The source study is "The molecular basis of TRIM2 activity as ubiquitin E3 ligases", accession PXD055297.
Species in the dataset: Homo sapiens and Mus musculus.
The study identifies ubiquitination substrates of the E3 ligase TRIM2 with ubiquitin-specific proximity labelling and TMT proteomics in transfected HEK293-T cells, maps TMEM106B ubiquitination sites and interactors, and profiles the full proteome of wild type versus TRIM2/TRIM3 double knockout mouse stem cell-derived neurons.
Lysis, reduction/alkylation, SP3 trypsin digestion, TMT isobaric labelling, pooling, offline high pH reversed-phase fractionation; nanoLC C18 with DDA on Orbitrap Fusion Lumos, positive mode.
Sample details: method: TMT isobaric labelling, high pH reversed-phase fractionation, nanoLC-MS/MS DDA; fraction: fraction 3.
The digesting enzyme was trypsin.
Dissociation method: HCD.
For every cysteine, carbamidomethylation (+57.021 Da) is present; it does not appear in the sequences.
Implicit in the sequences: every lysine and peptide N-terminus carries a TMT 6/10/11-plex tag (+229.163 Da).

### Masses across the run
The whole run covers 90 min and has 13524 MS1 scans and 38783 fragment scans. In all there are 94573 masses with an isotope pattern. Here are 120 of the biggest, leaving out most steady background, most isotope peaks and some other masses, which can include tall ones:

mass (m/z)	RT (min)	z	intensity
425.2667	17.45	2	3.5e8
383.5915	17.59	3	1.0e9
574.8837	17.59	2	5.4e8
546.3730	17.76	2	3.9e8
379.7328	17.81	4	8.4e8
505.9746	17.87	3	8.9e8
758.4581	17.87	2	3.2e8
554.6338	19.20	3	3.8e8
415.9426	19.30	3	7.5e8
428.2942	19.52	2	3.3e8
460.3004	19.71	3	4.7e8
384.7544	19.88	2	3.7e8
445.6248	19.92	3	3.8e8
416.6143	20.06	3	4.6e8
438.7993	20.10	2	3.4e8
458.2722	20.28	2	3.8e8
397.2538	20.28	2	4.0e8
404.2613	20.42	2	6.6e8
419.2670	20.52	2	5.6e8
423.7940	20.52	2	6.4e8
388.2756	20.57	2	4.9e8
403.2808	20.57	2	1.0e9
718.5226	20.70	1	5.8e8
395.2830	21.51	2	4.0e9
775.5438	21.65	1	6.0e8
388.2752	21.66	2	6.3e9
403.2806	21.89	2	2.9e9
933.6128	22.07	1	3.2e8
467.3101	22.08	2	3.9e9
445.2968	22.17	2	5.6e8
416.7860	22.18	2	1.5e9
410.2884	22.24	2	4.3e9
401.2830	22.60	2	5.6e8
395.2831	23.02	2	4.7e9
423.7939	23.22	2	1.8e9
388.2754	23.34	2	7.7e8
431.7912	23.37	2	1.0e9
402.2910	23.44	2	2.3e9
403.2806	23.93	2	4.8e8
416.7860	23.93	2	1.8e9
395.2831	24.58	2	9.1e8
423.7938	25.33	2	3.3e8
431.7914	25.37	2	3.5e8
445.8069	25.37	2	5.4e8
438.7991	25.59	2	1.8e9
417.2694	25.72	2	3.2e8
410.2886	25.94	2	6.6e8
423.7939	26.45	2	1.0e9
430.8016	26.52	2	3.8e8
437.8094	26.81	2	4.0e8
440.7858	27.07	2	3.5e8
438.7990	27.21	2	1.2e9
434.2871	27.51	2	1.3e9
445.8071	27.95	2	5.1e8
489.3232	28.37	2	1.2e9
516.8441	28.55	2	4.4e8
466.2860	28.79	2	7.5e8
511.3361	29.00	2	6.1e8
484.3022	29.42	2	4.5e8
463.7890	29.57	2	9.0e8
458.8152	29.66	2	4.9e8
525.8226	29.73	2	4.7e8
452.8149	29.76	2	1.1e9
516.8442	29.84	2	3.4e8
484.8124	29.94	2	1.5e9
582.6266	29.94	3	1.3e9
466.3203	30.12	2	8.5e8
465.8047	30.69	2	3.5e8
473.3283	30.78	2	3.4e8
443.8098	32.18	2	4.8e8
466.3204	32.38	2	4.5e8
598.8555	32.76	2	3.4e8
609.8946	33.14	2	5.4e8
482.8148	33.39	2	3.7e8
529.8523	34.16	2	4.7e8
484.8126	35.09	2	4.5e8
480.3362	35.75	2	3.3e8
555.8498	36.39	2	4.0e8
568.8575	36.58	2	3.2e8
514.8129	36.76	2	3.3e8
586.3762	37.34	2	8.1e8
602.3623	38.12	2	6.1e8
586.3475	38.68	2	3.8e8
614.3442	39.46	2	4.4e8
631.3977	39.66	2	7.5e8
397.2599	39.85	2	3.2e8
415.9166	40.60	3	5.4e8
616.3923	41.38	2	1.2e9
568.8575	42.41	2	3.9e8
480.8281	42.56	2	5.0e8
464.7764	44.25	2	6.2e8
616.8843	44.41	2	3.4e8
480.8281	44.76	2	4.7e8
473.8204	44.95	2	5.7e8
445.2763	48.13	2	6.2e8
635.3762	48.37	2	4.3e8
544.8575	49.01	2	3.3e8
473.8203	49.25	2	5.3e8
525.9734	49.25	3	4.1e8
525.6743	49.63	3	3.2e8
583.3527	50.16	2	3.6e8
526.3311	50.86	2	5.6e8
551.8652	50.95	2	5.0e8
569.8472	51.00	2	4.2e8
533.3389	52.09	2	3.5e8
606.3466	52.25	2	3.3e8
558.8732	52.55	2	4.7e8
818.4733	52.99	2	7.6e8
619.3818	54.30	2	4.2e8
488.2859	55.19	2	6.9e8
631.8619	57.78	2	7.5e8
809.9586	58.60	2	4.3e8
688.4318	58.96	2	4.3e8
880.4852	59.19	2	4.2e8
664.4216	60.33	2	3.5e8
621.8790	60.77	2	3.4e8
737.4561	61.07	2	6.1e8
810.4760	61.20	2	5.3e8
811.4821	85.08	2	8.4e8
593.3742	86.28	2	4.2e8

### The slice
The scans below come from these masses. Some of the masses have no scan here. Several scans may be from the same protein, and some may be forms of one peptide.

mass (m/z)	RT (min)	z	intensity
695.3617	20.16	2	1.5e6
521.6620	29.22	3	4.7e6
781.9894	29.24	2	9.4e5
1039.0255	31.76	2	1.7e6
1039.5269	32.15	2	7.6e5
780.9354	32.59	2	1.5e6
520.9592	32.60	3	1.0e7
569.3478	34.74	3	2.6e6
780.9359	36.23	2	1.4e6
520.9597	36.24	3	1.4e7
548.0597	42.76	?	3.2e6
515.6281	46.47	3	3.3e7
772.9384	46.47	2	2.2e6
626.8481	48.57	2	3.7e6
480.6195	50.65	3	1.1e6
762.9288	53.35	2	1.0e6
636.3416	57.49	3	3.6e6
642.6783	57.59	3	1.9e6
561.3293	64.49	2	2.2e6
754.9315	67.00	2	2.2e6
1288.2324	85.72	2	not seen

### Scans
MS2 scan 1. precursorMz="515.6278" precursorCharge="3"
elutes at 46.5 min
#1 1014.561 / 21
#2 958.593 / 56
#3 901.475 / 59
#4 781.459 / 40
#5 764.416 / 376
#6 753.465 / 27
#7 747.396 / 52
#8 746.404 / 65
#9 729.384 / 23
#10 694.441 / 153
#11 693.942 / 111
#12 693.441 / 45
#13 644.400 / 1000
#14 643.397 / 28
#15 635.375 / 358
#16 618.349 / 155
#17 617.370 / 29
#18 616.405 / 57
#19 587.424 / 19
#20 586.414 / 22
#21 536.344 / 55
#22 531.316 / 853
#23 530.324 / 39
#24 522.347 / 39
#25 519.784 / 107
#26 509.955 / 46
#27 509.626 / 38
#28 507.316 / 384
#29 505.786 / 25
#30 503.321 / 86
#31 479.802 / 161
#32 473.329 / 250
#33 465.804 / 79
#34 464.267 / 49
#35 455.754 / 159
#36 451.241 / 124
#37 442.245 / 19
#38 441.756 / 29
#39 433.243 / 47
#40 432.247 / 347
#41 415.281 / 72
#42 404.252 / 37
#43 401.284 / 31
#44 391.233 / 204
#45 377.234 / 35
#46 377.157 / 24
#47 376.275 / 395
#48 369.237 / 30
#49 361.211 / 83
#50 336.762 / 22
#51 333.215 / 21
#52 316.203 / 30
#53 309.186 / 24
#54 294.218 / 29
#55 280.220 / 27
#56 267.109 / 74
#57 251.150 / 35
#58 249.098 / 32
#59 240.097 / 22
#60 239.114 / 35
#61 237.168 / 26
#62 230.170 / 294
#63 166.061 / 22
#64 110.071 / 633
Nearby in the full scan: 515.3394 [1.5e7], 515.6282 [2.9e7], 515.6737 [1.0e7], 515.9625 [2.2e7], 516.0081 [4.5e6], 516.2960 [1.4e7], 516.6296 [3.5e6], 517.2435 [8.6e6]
Labelled peaks:
376.28: y1 +K
507.32: y2 +M
635.38: y3 +Q
764.42: y4 +E
901.48: y5 +H
451.24: y5^2
1014.56: y6 +L
361.21: b1 +M
432.25: b2 +A
531.32: b3 +V
644.40: b4 +L
781.46: b5 +H
391.23: b5^2
455.75: b6^2 +E
519.78: b7^2 +Q
618.35: y3-NH3
746.40: y4-H2O
747.40: y4-NH3
333.22: a1
404.25: a2
503.32: a3
616.41: a4
753.47: a5
509.63: parent-H2O^3
509.96: parent-NH3^3
239.11: int. HE-CO
249.10: int. HE-H2O
251.15: int. LH
267.11: int. HE
110.07: Imm-H
230.17: intact tag
Ranked matches:
#1 MAVLHEQMK (prob. 0.99)

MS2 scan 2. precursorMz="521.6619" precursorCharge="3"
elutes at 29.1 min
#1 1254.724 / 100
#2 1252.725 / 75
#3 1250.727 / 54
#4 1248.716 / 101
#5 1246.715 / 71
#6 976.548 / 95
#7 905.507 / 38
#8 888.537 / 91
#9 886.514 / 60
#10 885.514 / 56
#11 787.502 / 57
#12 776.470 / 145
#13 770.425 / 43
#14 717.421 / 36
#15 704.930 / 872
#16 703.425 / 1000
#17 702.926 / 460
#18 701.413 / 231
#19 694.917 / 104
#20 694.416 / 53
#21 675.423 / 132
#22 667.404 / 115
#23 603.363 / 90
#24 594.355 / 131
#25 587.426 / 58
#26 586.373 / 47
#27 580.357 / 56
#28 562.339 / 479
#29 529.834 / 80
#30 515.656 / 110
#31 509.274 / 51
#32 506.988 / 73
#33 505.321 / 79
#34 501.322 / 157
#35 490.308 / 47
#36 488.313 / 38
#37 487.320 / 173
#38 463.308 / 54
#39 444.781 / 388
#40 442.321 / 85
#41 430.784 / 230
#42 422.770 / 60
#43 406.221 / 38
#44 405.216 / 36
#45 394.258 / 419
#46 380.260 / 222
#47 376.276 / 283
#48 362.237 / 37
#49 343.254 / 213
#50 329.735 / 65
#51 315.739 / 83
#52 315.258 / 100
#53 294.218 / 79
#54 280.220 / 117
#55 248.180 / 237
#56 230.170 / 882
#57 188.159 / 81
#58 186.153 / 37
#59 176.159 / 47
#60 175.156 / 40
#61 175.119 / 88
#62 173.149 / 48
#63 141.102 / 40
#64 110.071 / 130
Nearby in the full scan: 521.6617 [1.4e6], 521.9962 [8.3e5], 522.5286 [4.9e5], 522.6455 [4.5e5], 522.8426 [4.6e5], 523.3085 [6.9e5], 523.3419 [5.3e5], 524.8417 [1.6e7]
Labelled peaks:
376.28: y1 +K
505.32: y2 +E
562.34: y3 +G
675.42: y4 +I
776.47: y5 +T
905.51: y6 +E
976.55: y7 +A
587.43: b1 +K
294.22: b1^2
329.74: b2^2 +A
787.50: b3 +E
394.26: b3^2
444.78: b4^2 +T
501.32: b5^2 +I
529.83: b6^2 +G
594.36: b7^2 +E
515.66: parent-H2O^3
230.17: intact tag
Ranked matches:
#1 KAETIGEK (prob. 0.99)

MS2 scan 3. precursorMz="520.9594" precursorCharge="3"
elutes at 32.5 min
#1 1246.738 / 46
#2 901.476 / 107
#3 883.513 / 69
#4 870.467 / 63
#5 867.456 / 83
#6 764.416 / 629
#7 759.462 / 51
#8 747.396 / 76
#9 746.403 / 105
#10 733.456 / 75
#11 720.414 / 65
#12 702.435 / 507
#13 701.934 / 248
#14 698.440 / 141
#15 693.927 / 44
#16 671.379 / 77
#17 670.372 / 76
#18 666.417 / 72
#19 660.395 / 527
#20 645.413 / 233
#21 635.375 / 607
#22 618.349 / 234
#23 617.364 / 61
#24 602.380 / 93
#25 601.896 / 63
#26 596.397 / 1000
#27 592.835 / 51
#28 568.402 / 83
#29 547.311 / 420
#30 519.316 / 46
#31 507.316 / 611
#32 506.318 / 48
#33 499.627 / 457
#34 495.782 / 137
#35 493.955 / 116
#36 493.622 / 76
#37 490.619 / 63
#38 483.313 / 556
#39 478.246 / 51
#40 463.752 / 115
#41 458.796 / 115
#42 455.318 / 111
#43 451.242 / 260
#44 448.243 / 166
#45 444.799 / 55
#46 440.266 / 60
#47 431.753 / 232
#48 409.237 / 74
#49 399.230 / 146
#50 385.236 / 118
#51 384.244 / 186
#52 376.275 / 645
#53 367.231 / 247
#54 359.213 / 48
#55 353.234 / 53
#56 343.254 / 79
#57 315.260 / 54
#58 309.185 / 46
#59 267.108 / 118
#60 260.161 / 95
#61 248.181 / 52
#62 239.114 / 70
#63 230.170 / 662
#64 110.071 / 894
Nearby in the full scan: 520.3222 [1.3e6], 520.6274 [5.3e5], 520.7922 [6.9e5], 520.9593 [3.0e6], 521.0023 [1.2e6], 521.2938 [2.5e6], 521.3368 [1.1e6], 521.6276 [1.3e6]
Relative to scan 1, the neutral mass is about 15.99 Da heavier. The peaks in common include that scan's y1, y2, y3, y4, y5 and y5^2. Shifted by that mass, divided by the ion's charge: that scan's b2 to 448.24, b3 to 547.31, b4 to 660.40, b5^2 to 399.23, b6^2 to 463.75.
Labelled peaks:
376.28: y1 +K
507.32: y2 +M
635.38: y3 +Q
764.42: y4 +E
901.48: y5 +H
451.24: y5^2
592.84: y8^2 +AVL
448.24: b2 +M(ox)A
547.31: b3 +V
660.40: b4 +L
399.23: b5^2 +H
463.75: b6^2 +E
617.36: y3-H2O
618.35: y3-NH3
746.40: y4-H2O
747.40: y4-NH3
384.24: b2-CH4SO
483.31: b3-CH4SO
596.40: b4-CH4SO
733.46: b5-CH4SO
519.32: a3
499.63: parent-CH4SO^3
239.11: int. HE-CO
267.11: int. HE
110.07: Imm-H
230.17: intact tag
Ranked matches:
#1 M(ox)AVLHEQMK (prob. 0.99)

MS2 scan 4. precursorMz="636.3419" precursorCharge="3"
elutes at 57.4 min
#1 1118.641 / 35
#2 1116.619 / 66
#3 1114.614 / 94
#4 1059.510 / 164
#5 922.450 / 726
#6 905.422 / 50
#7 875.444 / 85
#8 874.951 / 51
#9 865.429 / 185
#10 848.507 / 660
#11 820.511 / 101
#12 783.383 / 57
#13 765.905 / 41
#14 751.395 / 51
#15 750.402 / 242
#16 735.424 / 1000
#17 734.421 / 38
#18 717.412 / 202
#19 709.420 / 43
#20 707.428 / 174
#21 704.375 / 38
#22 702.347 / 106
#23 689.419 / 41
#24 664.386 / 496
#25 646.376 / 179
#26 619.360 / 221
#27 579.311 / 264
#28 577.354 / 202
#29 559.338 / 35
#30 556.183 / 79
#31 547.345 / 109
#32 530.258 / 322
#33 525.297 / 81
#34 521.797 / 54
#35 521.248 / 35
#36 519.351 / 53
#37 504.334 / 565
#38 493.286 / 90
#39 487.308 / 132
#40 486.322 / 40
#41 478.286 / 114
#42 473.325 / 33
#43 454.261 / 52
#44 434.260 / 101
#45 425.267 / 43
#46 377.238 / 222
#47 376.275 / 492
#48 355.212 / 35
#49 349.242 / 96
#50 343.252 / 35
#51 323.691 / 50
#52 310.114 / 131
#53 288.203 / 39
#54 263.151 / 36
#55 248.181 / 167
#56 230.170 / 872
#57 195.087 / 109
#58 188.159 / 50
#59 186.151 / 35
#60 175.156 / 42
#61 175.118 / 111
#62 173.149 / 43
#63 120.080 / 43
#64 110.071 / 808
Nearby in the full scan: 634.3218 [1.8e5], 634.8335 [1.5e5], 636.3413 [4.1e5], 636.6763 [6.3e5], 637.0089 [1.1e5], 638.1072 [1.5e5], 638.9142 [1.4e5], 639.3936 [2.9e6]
Labelled peaks:
376.28: y1 +K
504.33: y2 +Q
619.36: y3 +D
750.40: y4 +M
865.43: y5 +D
922.45: y6 +G
1059.51: y7 +H
530.26: y7^2
377.24: b1 +F
478.29: b2 +T
577.35: b3 +V
664.39: b4 +S
735.42: b5 +A
848.51: b6 +L
493.29: b7^2 +H
521.80: b8^2 +G
579.31: b9^2 +D
702.35: b11^2 +MD
486.32: y2-H2O
487.31: y2-NH3
905.42: y6-NH3
521.25: y7-H2O^2
559.34: b3-H2O
646.38: b4-H2O
717.41: b5-H2O
349.24: a1
707.43: a5
820.51: a6
195.09: int. HG
310.11: int. HGD
110.07: Imm-H
120.08: Imm-F
230.17: intact tag
Ranked matches:
#1 FTVSALHGDMDQK (prob. 0.99)

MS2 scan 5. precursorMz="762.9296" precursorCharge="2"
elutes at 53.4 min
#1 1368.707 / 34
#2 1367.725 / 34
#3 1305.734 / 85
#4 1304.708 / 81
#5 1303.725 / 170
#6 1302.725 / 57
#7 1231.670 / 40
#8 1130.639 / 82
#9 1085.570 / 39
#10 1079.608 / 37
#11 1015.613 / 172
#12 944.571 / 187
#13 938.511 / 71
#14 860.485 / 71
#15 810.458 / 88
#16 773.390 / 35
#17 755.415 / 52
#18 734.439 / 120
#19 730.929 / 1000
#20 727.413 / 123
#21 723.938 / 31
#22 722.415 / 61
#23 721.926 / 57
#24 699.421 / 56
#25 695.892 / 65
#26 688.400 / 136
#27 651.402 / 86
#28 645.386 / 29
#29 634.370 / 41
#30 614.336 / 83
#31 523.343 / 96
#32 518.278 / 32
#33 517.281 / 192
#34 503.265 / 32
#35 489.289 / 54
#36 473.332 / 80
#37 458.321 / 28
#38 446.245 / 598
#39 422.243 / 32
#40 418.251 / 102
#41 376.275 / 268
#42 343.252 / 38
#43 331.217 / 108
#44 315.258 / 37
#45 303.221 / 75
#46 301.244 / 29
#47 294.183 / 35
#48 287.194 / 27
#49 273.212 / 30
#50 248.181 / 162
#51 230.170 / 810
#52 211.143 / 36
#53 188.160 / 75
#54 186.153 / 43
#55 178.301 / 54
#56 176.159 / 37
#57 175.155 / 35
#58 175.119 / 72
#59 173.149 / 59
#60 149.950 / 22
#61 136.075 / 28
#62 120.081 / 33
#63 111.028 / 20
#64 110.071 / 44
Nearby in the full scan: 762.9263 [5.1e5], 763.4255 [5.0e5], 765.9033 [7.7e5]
Labelled peaks:
376.28: y1 +K
523.34: y2 +F
651.40: y3 +Q
1079.61: y7
331.22: b1 +T
446.25: b2 +D
517.28: b3 +A
614.34: b4 +P
727.41: b5 +L
634.37: y3-NH3
734.44: y4-CH4SO
944.57: y6-CH4SO
1015.61: y7-CH4SO
1130.64: y8-CH4SO
810.46: b6-CH4SO
938.51: b7-CH4SO
303.22: a1
418.25: a2
489.29: a3
699.42: a5
730.93: parent-CH4SO^2
120.08: Imm-F
230.17: intact tag
Ranked matches:
#1 TDAPLM(ox)QFK (prob. 0.99)

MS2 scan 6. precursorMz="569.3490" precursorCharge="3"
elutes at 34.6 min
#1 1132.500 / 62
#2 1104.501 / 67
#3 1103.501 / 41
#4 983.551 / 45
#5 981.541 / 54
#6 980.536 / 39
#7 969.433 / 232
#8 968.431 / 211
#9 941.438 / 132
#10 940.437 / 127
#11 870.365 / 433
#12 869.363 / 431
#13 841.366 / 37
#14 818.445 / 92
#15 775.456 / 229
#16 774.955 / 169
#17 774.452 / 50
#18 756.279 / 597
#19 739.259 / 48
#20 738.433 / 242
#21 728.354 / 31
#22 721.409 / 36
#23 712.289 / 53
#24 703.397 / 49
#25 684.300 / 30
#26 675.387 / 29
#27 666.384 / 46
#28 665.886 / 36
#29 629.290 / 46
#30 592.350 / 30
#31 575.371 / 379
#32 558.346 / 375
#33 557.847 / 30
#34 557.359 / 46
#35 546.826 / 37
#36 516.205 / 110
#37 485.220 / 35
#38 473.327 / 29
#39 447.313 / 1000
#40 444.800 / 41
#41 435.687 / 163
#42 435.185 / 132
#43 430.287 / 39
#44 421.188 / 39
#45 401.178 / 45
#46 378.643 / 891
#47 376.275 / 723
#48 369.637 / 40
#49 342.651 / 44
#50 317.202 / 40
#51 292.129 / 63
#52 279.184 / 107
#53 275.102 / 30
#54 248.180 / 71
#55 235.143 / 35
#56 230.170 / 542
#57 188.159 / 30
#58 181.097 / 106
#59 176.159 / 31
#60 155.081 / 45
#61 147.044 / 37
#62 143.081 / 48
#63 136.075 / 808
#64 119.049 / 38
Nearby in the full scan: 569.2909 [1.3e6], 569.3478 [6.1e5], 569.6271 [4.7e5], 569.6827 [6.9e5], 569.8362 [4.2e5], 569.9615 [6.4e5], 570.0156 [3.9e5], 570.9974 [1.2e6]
Labelled peaks:
376.28: y1 +K
592.35: y3 +TD
818.45: y5 +PE
317.20: b1 +S
430.29: b2 +L
444.80: b4^2 +TK
557.85: b6^2 +PE
665.89: b8^2 +TD
230.17: intact tag
666.38: b8^2 M+1
Ranked matches:
#1 SLTKPETDK (prob. 0.90)

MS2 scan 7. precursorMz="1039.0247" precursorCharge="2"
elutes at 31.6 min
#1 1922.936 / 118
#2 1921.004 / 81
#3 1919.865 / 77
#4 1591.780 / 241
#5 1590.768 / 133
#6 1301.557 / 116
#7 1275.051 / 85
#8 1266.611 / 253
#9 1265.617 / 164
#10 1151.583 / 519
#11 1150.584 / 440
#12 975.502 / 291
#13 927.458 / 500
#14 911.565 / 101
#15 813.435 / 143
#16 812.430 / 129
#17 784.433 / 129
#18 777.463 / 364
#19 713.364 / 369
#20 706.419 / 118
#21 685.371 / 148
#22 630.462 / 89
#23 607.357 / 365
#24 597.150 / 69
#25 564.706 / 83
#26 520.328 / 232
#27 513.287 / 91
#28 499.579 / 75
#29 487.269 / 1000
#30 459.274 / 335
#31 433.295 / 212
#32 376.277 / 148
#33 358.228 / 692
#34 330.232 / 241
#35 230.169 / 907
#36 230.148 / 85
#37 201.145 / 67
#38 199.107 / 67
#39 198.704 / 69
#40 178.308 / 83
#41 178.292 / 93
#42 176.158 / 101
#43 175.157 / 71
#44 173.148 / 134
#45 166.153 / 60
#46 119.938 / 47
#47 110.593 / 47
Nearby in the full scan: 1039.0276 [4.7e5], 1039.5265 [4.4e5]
Labelled peaks:
376.28: y1 +K
433.30: y2 +G
520.33: y3 +S
607.36: y4 +S
777.46: y6 +AV
1150.58: y11
1265.62: y12 +N(deam)
1590.77: y15 +PEV
358.23: b1 +Q
487.27: b2 +E
713.36: b4 +PE
812.43: b5 +V
927.46: b6 +N(deam)
330.23: a1
459.27: a2
685.37: a4
784.43: a5
230.17: intact tag
1151.58: y11 M+1
1266.61: y12 M+1
1591.78: y15 M+1
Ranked matches:
#1 QEPEVN(deam)GGSGDAVSSGK (prob. 0.99)

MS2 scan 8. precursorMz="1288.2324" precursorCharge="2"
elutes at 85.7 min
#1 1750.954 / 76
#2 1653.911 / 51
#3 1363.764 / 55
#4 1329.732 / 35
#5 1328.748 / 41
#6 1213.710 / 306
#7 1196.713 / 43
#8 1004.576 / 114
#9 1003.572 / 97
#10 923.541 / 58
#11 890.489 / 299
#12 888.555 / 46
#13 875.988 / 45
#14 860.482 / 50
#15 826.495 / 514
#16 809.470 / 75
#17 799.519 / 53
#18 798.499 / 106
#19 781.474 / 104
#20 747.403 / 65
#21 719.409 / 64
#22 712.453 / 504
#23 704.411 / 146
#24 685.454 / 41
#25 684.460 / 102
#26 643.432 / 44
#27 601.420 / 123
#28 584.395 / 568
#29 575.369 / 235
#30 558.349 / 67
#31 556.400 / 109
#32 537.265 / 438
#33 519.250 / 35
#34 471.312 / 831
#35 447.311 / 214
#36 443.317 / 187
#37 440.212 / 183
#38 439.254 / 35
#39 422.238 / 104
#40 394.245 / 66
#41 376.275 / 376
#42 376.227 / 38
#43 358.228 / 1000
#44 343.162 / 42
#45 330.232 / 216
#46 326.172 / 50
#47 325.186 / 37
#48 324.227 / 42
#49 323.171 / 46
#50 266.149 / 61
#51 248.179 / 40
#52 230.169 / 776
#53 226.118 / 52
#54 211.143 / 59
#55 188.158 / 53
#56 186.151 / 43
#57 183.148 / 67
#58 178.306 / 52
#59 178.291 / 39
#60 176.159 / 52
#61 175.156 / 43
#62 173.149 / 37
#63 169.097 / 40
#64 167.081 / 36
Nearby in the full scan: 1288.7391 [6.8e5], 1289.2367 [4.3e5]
Labelled peaks:
376.28: y1 +K
447.31: y2 +A
575.37: y3 +Q
704.41: y4 +E
890.49: y5 +W
1003.57: y6 +I
1213.71: y8 +PI
1328.75: y9 +D
358.23: b1 +Q
471.31: b2 +L
584.40: b3 +L
712.45: b4 +Q
826.50: b5 +N
923.54: b6 +P
809.47: b5-NH3
330.23: a1
443.32: a2
556.40: a3
684.46: a4
798.50: a5
169.10: int. PA
183.15: int. PI-CO
211.14: int. PI
226.12: int. PAG
266.15: int. PPA
323.17: int. PPAG
324.23: int. PII
325.19: int. PAGV
326.17: int. DPI
343.16: int. AGVD
422.24: int. PPAGV
439.25: int. DPII
440.21: int. PAGVD
537.27: int. PPAGVD
230.17: intact tag
1004.58: y6 M+1
Ranked matches:
#1 QLLQNPPAGVDPIIWEQAK (prob. 0.99)

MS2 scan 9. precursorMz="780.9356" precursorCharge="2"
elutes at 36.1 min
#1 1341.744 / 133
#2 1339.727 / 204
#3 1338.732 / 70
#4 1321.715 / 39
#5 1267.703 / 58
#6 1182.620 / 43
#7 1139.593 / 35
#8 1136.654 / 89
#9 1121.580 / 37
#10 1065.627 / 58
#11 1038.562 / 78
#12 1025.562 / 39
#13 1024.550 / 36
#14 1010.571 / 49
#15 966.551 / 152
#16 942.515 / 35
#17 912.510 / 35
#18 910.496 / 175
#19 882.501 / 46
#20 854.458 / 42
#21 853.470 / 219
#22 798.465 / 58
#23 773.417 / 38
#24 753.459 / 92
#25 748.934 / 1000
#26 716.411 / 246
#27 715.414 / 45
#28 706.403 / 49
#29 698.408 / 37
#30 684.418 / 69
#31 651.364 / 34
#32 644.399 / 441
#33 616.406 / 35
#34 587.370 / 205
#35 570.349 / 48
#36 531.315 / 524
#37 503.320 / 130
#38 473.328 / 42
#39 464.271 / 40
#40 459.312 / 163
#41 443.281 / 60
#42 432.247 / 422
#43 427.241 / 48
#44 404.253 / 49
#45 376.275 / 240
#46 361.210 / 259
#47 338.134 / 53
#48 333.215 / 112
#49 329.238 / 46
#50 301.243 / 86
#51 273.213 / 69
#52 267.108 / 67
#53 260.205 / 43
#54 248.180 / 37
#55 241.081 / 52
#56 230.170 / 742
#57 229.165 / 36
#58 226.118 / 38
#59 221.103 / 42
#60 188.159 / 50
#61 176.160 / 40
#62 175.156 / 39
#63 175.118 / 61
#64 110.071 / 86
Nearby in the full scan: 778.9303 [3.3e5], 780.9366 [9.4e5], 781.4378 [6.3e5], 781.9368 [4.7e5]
Relative to scan 1, this peptide measures about 16.00 Da heavier. Recurring here: that scan's b1, b2, b3, b4 and y1. Moved by the same mass: scan 1's y3 to 651.36.
Labelled peaks:
376.28: y1 +K
651.36: y3 +QM(ox)
361.21: b1 +M
432.25: b2 +A
531.32: b3 +V
644.40: b4 +L
910.50: b6 +HE
1038.56: b7 +Q
459.31: y2-CH4SO
587.37: y3-CH4SO
716.41: y4-CH4SO
853.47: y5-CH4SO
966.55: y6-CH4SO
1065.63: y7-CH4SO
1136.65: y8-CH4SO
333.22: a1
404.25: a2
503.32: a3
616.41: a4
882.50: a6
748.93: parent-CH4SO^2
110.07: Imm-H
230.17: intact tag
Ranked matches:
#1 MAVLHEQM(ox)K (prob. 0.99)

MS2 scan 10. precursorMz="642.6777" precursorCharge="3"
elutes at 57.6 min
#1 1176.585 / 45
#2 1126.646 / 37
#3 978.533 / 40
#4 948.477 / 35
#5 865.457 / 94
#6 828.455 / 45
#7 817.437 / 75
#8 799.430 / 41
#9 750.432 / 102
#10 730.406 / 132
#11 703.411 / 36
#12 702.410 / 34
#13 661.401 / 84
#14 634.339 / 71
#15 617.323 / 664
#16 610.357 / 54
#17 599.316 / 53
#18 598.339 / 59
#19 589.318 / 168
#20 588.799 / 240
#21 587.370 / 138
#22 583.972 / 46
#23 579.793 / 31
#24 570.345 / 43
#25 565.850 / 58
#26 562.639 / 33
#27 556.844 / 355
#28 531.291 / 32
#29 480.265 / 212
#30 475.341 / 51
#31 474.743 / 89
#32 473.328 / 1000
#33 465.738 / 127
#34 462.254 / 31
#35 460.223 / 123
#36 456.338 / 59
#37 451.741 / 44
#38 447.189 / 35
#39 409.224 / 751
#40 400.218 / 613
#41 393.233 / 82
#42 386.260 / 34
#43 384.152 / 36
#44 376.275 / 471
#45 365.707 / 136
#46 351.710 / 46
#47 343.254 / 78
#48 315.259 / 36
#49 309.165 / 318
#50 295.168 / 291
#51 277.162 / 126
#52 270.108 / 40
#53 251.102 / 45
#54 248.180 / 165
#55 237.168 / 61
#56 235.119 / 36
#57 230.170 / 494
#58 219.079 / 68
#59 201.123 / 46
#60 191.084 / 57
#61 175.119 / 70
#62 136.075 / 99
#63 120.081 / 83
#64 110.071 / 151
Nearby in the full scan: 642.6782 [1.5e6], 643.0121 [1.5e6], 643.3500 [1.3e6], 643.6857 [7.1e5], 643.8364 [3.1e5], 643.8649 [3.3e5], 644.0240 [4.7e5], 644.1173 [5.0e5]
Labelled peaks:
376.28: y1 +K
473.33: y2 +P
237.17: y2^2
587.37: y3 +N
750.43: y4 +Y
865.46: y5 +D
393.23: b1 +Y
480.27: b2 +S
617.32: b3 +H
309.17: b3^2
730.41: b4 +I
365.71: b4^2
817.44: b5 +S
409.22: b5^2
948.48: b6 +M
474.74: b6^2
531.29: b7^2 +L
1176.59: b8 +D
588.80: b8^2
570.35: y3-NH3
462.25: b2-H2O
599.32: b3-H2O
799.43: b5-H2O
400.22: b5-H2O^2
465.74: b6-H2O^2
579.79: b8-H2O^2
702.41: a4
191.08: int. SM-CO
201.12: int. IS
219.08: int. SM
447.19: int. SMLD
110.07: Imm-H
136.08: Imm-Y
230.17: intact tag
Ranked matches:
#1 YSHISMLDYNPK (prob. 0.99)

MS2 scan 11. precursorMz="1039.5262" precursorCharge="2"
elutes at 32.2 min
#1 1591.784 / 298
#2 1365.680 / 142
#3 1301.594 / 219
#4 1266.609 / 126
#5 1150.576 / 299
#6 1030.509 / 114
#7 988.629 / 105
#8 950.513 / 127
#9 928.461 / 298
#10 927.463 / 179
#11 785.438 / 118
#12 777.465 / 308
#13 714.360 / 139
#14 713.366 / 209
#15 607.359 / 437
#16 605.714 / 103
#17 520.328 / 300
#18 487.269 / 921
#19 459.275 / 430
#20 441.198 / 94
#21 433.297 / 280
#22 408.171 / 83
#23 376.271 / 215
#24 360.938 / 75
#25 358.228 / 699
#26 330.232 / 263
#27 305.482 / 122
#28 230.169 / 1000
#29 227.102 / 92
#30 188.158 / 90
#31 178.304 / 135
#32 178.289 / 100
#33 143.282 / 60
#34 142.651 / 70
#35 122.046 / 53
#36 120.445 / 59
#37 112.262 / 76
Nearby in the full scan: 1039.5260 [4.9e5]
Labelled peaks:
376.27: y1 +K
433.30: y2 +G
520.33: y3 +S
607.36: y4 +S
777.47: y6 +AV
1150.58: y11
358.23: b1 +Q
487.27: b2 +E
713.37: b4 +PE
927.46: b6 +VN(deam)
330.23: a1
459.28: a2
1030.51: parent-NH3^2
227.10: int. EP
441.20: int. PEVN(deam)
230.17: intact tag
928.46: b6 M+1
Ranked matches:
#1 QEPEVN(deam)GGSGDAVSSGK selected as M+1 (prob. 0.90)

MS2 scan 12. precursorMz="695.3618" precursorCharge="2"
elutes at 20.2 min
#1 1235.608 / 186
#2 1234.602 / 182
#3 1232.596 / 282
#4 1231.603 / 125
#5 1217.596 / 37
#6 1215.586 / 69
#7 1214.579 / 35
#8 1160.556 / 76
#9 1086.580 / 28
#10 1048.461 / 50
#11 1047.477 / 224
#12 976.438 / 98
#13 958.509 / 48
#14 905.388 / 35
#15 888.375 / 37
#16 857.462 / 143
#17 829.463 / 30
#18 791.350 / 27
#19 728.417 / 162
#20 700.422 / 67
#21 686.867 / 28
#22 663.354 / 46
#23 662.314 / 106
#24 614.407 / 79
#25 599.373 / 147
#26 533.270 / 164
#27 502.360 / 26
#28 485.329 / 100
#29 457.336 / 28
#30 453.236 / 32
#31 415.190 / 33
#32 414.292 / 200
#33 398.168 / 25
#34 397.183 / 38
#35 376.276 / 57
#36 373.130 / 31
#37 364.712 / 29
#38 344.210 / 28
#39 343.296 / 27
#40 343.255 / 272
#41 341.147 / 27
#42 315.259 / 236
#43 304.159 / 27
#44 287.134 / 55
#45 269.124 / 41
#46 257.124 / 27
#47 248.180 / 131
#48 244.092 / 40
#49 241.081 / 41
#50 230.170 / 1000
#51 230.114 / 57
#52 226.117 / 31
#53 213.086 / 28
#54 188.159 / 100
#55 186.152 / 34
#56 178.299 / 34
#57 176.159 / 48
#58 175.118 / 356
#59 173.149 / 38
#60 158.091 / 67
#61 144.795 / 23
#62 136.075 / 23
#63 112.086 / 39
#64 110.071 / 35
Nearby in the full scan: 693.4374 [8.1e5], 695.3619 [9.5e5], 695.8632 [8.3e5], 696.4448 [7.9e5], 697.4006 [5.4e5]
Labelled peaks:
175.12: y1 +R
304.16: y2 +E
533.27: y4 +TQ
662.31: y5 +E
791.35: y6 +E
905.39: y7 +N
976.44: y8 +A
1047.48: y9 +A
343.26: b1 +I
414.29: b2 +A
485.33: b3 +A
599.37: b4 +N
728.42: b5 +E
857.46: b6 +E
958.51: b7 +T
1086.58: b8 +Q
158.09: y1-NH3
287.13: y2-NH3
415.19: y3-NH3
888.38: y7-NH3
315.26: a1
457.34: a3
700.42: a5
829.46: a6
230.11: int. TQ
244.09: int. NE
257.12: int. AAN
112.09: Imm-R-NH3
230.17: intact tag
Ranked matches:
#1 IAANEETQER (prob. 0.99)

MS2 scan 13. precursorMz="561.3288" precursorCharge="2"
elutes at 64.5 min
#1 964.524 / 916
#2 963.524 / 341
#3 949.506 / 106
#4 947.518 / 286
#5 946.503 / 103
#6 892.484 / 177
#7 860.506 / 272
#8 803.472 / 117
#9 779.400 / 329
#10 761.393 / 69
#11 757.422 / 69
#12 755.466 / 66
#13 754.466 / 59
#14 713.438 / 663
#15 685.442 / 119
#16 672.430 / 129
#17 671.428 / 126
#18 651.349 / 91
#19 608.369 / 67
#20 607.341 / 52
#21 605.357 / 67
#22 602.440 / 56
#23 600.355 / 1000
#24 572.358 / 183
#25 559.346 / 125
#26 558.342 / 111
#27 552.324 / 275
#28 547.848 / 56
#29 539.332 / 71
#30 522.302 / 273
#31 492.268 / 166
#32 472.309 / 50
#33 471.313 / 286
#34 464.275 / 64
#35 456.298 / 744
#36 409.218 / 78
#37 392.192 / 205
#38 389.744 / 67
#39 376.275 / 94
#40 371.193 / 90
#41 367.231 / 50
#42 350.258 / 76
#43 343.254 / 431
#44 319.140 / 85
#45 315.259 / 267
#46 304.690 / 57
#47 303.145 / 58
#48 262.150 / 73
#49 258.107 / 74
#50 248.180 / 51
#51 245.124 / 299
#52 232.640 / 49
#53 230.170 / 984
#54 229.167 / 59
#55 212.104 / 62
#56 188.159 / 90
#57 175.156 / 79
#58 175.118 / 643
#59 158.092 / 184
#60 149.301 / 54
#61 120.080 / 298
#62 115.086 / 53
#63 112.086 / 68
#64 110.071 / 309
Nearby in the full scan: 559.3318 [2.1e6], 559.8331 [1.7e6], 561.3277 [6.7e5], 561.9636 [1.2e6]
Labelled peaks:
175.12: y1 +R
262.15: y2 +S
409.22: y3 +F
522.30: y4 +I
651.35: y5 +E
779.40: y6 +Q
343.25: b1 +L
471.31: b2 +Q
600.36: b3 +E
713.44: b4 +I
860.51: b5 +F
158.09: y1-NH3
245.12: y2-NH3
392.19: y3-NH3
761.39: y6-H2O
315.26: a1
572.36: a3
685.44: a4
552.32: parent-H2O^2
258.11: int. QE
371.19: int. QEI
112.09: Imm-R-NH3
120.08: Imm-F
230.17: intact tag
Ranked matches:
#1 LQEIFSR (prob. 0.75)
#2 LQELFSR (prob. 0.20)

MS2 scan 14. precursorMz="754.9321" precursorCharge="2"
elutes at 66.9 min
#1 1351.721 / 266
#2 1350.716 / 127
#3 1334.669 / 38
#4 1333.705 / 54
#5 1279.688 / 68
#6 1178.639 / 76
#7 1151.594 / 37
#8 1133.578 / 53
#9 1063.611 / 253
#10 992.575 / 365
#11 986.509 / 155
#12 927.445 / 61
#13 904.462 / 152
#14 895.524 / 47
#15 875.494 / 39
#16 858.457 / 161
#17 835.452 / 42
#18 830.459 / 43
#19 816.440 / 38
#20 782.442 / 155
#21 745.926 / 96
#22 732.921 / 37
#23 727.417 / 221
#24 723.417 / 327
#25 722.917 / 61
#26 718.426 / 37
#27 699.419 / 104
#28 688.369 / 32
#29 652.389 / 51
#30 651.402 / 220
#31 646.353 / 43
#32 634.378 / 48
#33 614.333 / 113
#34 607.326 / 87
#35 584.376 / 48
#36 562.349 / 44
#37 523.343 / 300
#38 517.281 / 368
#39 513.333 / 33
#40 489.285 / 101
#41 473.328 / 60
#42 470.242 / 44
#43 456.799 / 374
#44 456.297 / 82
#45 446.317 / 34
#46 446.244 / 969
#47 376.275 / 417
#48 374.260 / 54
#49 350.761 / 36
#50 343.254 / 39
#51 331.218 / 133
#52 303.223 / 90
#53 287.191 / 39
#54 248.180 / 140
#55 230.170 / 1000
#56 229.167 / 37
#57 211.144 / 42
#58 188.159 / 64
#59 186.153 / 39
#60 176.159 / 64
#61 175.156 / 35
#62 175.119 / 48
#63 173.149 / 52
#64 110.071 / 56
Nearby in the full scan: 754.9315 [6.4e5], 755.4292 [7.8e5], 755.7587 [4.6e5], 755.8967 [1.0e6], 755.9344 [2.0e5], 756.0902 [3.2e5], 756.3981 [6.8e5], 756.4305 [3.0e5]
Relative to scan 5, the neutral mass is about 16.00 Da lighter. Shared peaks include that scan's b1, b2, b3, b4, b5, y1, y2 and y3. Shifted by that mass: that scan's y7 to 1063.61.
Labelled peaks:
376.28: y1 +K
523.34: y2 +F
651.40: y3 +Q
782.44: y4 +M
895.52: y5 +L
992.58: y6 +P
1063.61: y7 +A
1178.64: y8 +D
331.22: b1 +T
446.24: b2 +D
517.28: b3 +A
614.33: b4 +P
727.42: b5 +L
858.46: b6 +M
986.51: b7 +Q
1133.58: b8 +F
634.38: y3-NH3
303.22: a1
489.29: a3
699.42: a5
830.46: a6
745.93: parent-H2O^2
211.14: int. PL
470.24: int. PLMQ
230.17: intact tag
Ranked matches:
#1 TDAPLMQFK (prob. 0.99)

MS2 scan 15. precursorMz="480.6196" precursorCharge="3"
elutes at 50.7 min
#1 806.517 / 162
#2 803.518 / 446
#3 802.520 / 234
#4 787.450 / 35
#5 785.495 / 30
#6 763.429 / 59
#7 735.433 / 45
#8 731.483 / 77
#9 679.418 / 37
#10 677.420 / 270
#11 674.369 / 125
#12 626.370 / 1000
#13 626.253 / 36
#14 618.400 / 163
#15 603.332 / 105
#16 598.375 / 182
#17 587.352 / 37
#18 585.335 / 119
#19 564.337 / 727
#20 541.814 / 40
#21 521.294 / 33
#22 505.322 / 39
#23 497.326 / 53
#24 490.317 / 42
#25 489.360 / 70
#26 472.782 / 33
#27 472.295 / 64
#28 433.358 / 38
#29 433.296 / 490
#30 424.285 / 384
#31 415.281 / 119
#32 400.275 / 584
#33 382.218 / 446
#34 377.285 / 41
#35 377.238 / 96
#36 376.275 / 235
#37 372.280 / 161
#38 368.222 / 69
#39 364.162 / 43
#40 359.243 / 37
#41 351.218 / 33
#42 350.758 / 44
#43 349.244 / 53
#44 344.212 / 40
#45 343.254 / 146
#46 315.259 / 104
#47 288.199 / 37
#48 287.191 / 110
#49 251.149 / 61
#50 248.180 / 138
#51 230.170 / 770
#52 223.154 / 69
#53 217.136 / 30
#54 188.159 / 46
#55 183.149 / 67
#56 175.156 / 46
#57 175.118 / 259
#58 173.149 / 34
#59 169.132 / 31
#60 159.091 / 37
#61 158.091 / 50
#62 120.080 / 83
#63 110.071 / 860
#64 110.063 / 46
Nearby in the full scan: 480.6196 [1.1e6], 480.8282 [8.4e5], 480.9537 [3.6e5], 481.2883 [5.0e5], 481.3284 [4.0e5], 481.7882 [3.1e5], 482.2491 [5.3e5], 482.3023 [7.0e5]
Labelled peaks:
376.28: y1 +K
433.30: y2 +G
564.34: y3 +M
677.42: y4 +L
287.19: b1 +G
400.28: b2 +I
497.33: b3 +P
626.37: b4 +E
763.43: b5 +H
382.22: b5^2
372.28: a2
598.38: a4
735.43: a5
223.15: int. HL-CO
251.15: int. HL
364.16: int. PEH
110.07: Imm-H
230.17: intact tag
Ranked matches:
#1 GIPEHLMGK (prob. 0.99)

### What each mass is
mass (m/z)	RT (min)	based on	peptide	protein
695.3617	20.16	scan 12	IAANEETQER	a variant or close relative of Nasp
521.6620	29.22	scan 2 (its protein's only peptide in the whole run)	KAETIGEK	Hmga2 (rests on one peptide)
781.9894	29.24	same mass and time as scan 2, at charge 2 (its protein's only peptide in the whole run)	KAETIGEK	Hmga2 (rests on one peptide)
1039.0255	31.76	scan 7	QEPEVN(deam)GGSGDAVSSGK	Nasp
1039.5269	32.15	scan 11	QEPEVN(deam)GGSGDAVSSGK selected as M+1	Nasp
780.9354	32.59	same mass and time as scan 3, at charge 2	M(ox)AVLHEQMK	Nasp
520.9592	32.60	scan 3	M(ox)AVLHEQMK	Nasp
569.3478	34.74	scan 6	SLTKPETDK	Nasp
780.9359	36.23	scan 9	MAVLHEQM(ox)K	Nasp
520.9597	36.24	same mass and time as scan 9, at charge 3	MAVLHEQM(ox)K	Nasp
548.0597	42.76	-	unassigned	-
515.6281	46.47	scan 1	MAVLHEQMK	Nasp
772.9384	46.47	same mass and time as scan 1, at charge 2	MAVLHEQMK	Nasp
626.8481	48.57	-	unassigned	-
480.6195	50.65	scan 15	GIPEHLMGK	Kdm3b
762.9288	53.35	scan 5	TDAPLM(ox)QFK	Trmt1l
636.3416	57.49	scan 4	FTVSALHGDMDQK	Eif4a2
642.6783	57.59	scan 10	YSHISMLDYNPK	Olfm1
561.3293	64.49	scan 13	LQEIFSR (I or L uncertain)	Kdm3b (or a close relative)
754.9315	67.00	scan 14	TDAPLMQFK	Trmt1l
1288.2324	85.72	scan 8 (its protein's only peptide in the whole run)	QLLQNPPAGVDPIIWEQAK	Nup54 (rests on one peptide)

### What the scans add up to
- Scans 1, 3, 6, 7, 9, 11 and 12: 4 peptides of Nuclear autoantigenic sperm protein (Nasp, Q99MD9) or of its close relatives.
- Scans 13 and 15: 2 peptides of Lysine-specific demethylase 3B (Kdm3b, Q6ZPY7). These scans cover residues 188-194 and 837-845 of its 1762 residues. 1 of the peptides could also come from a close relative.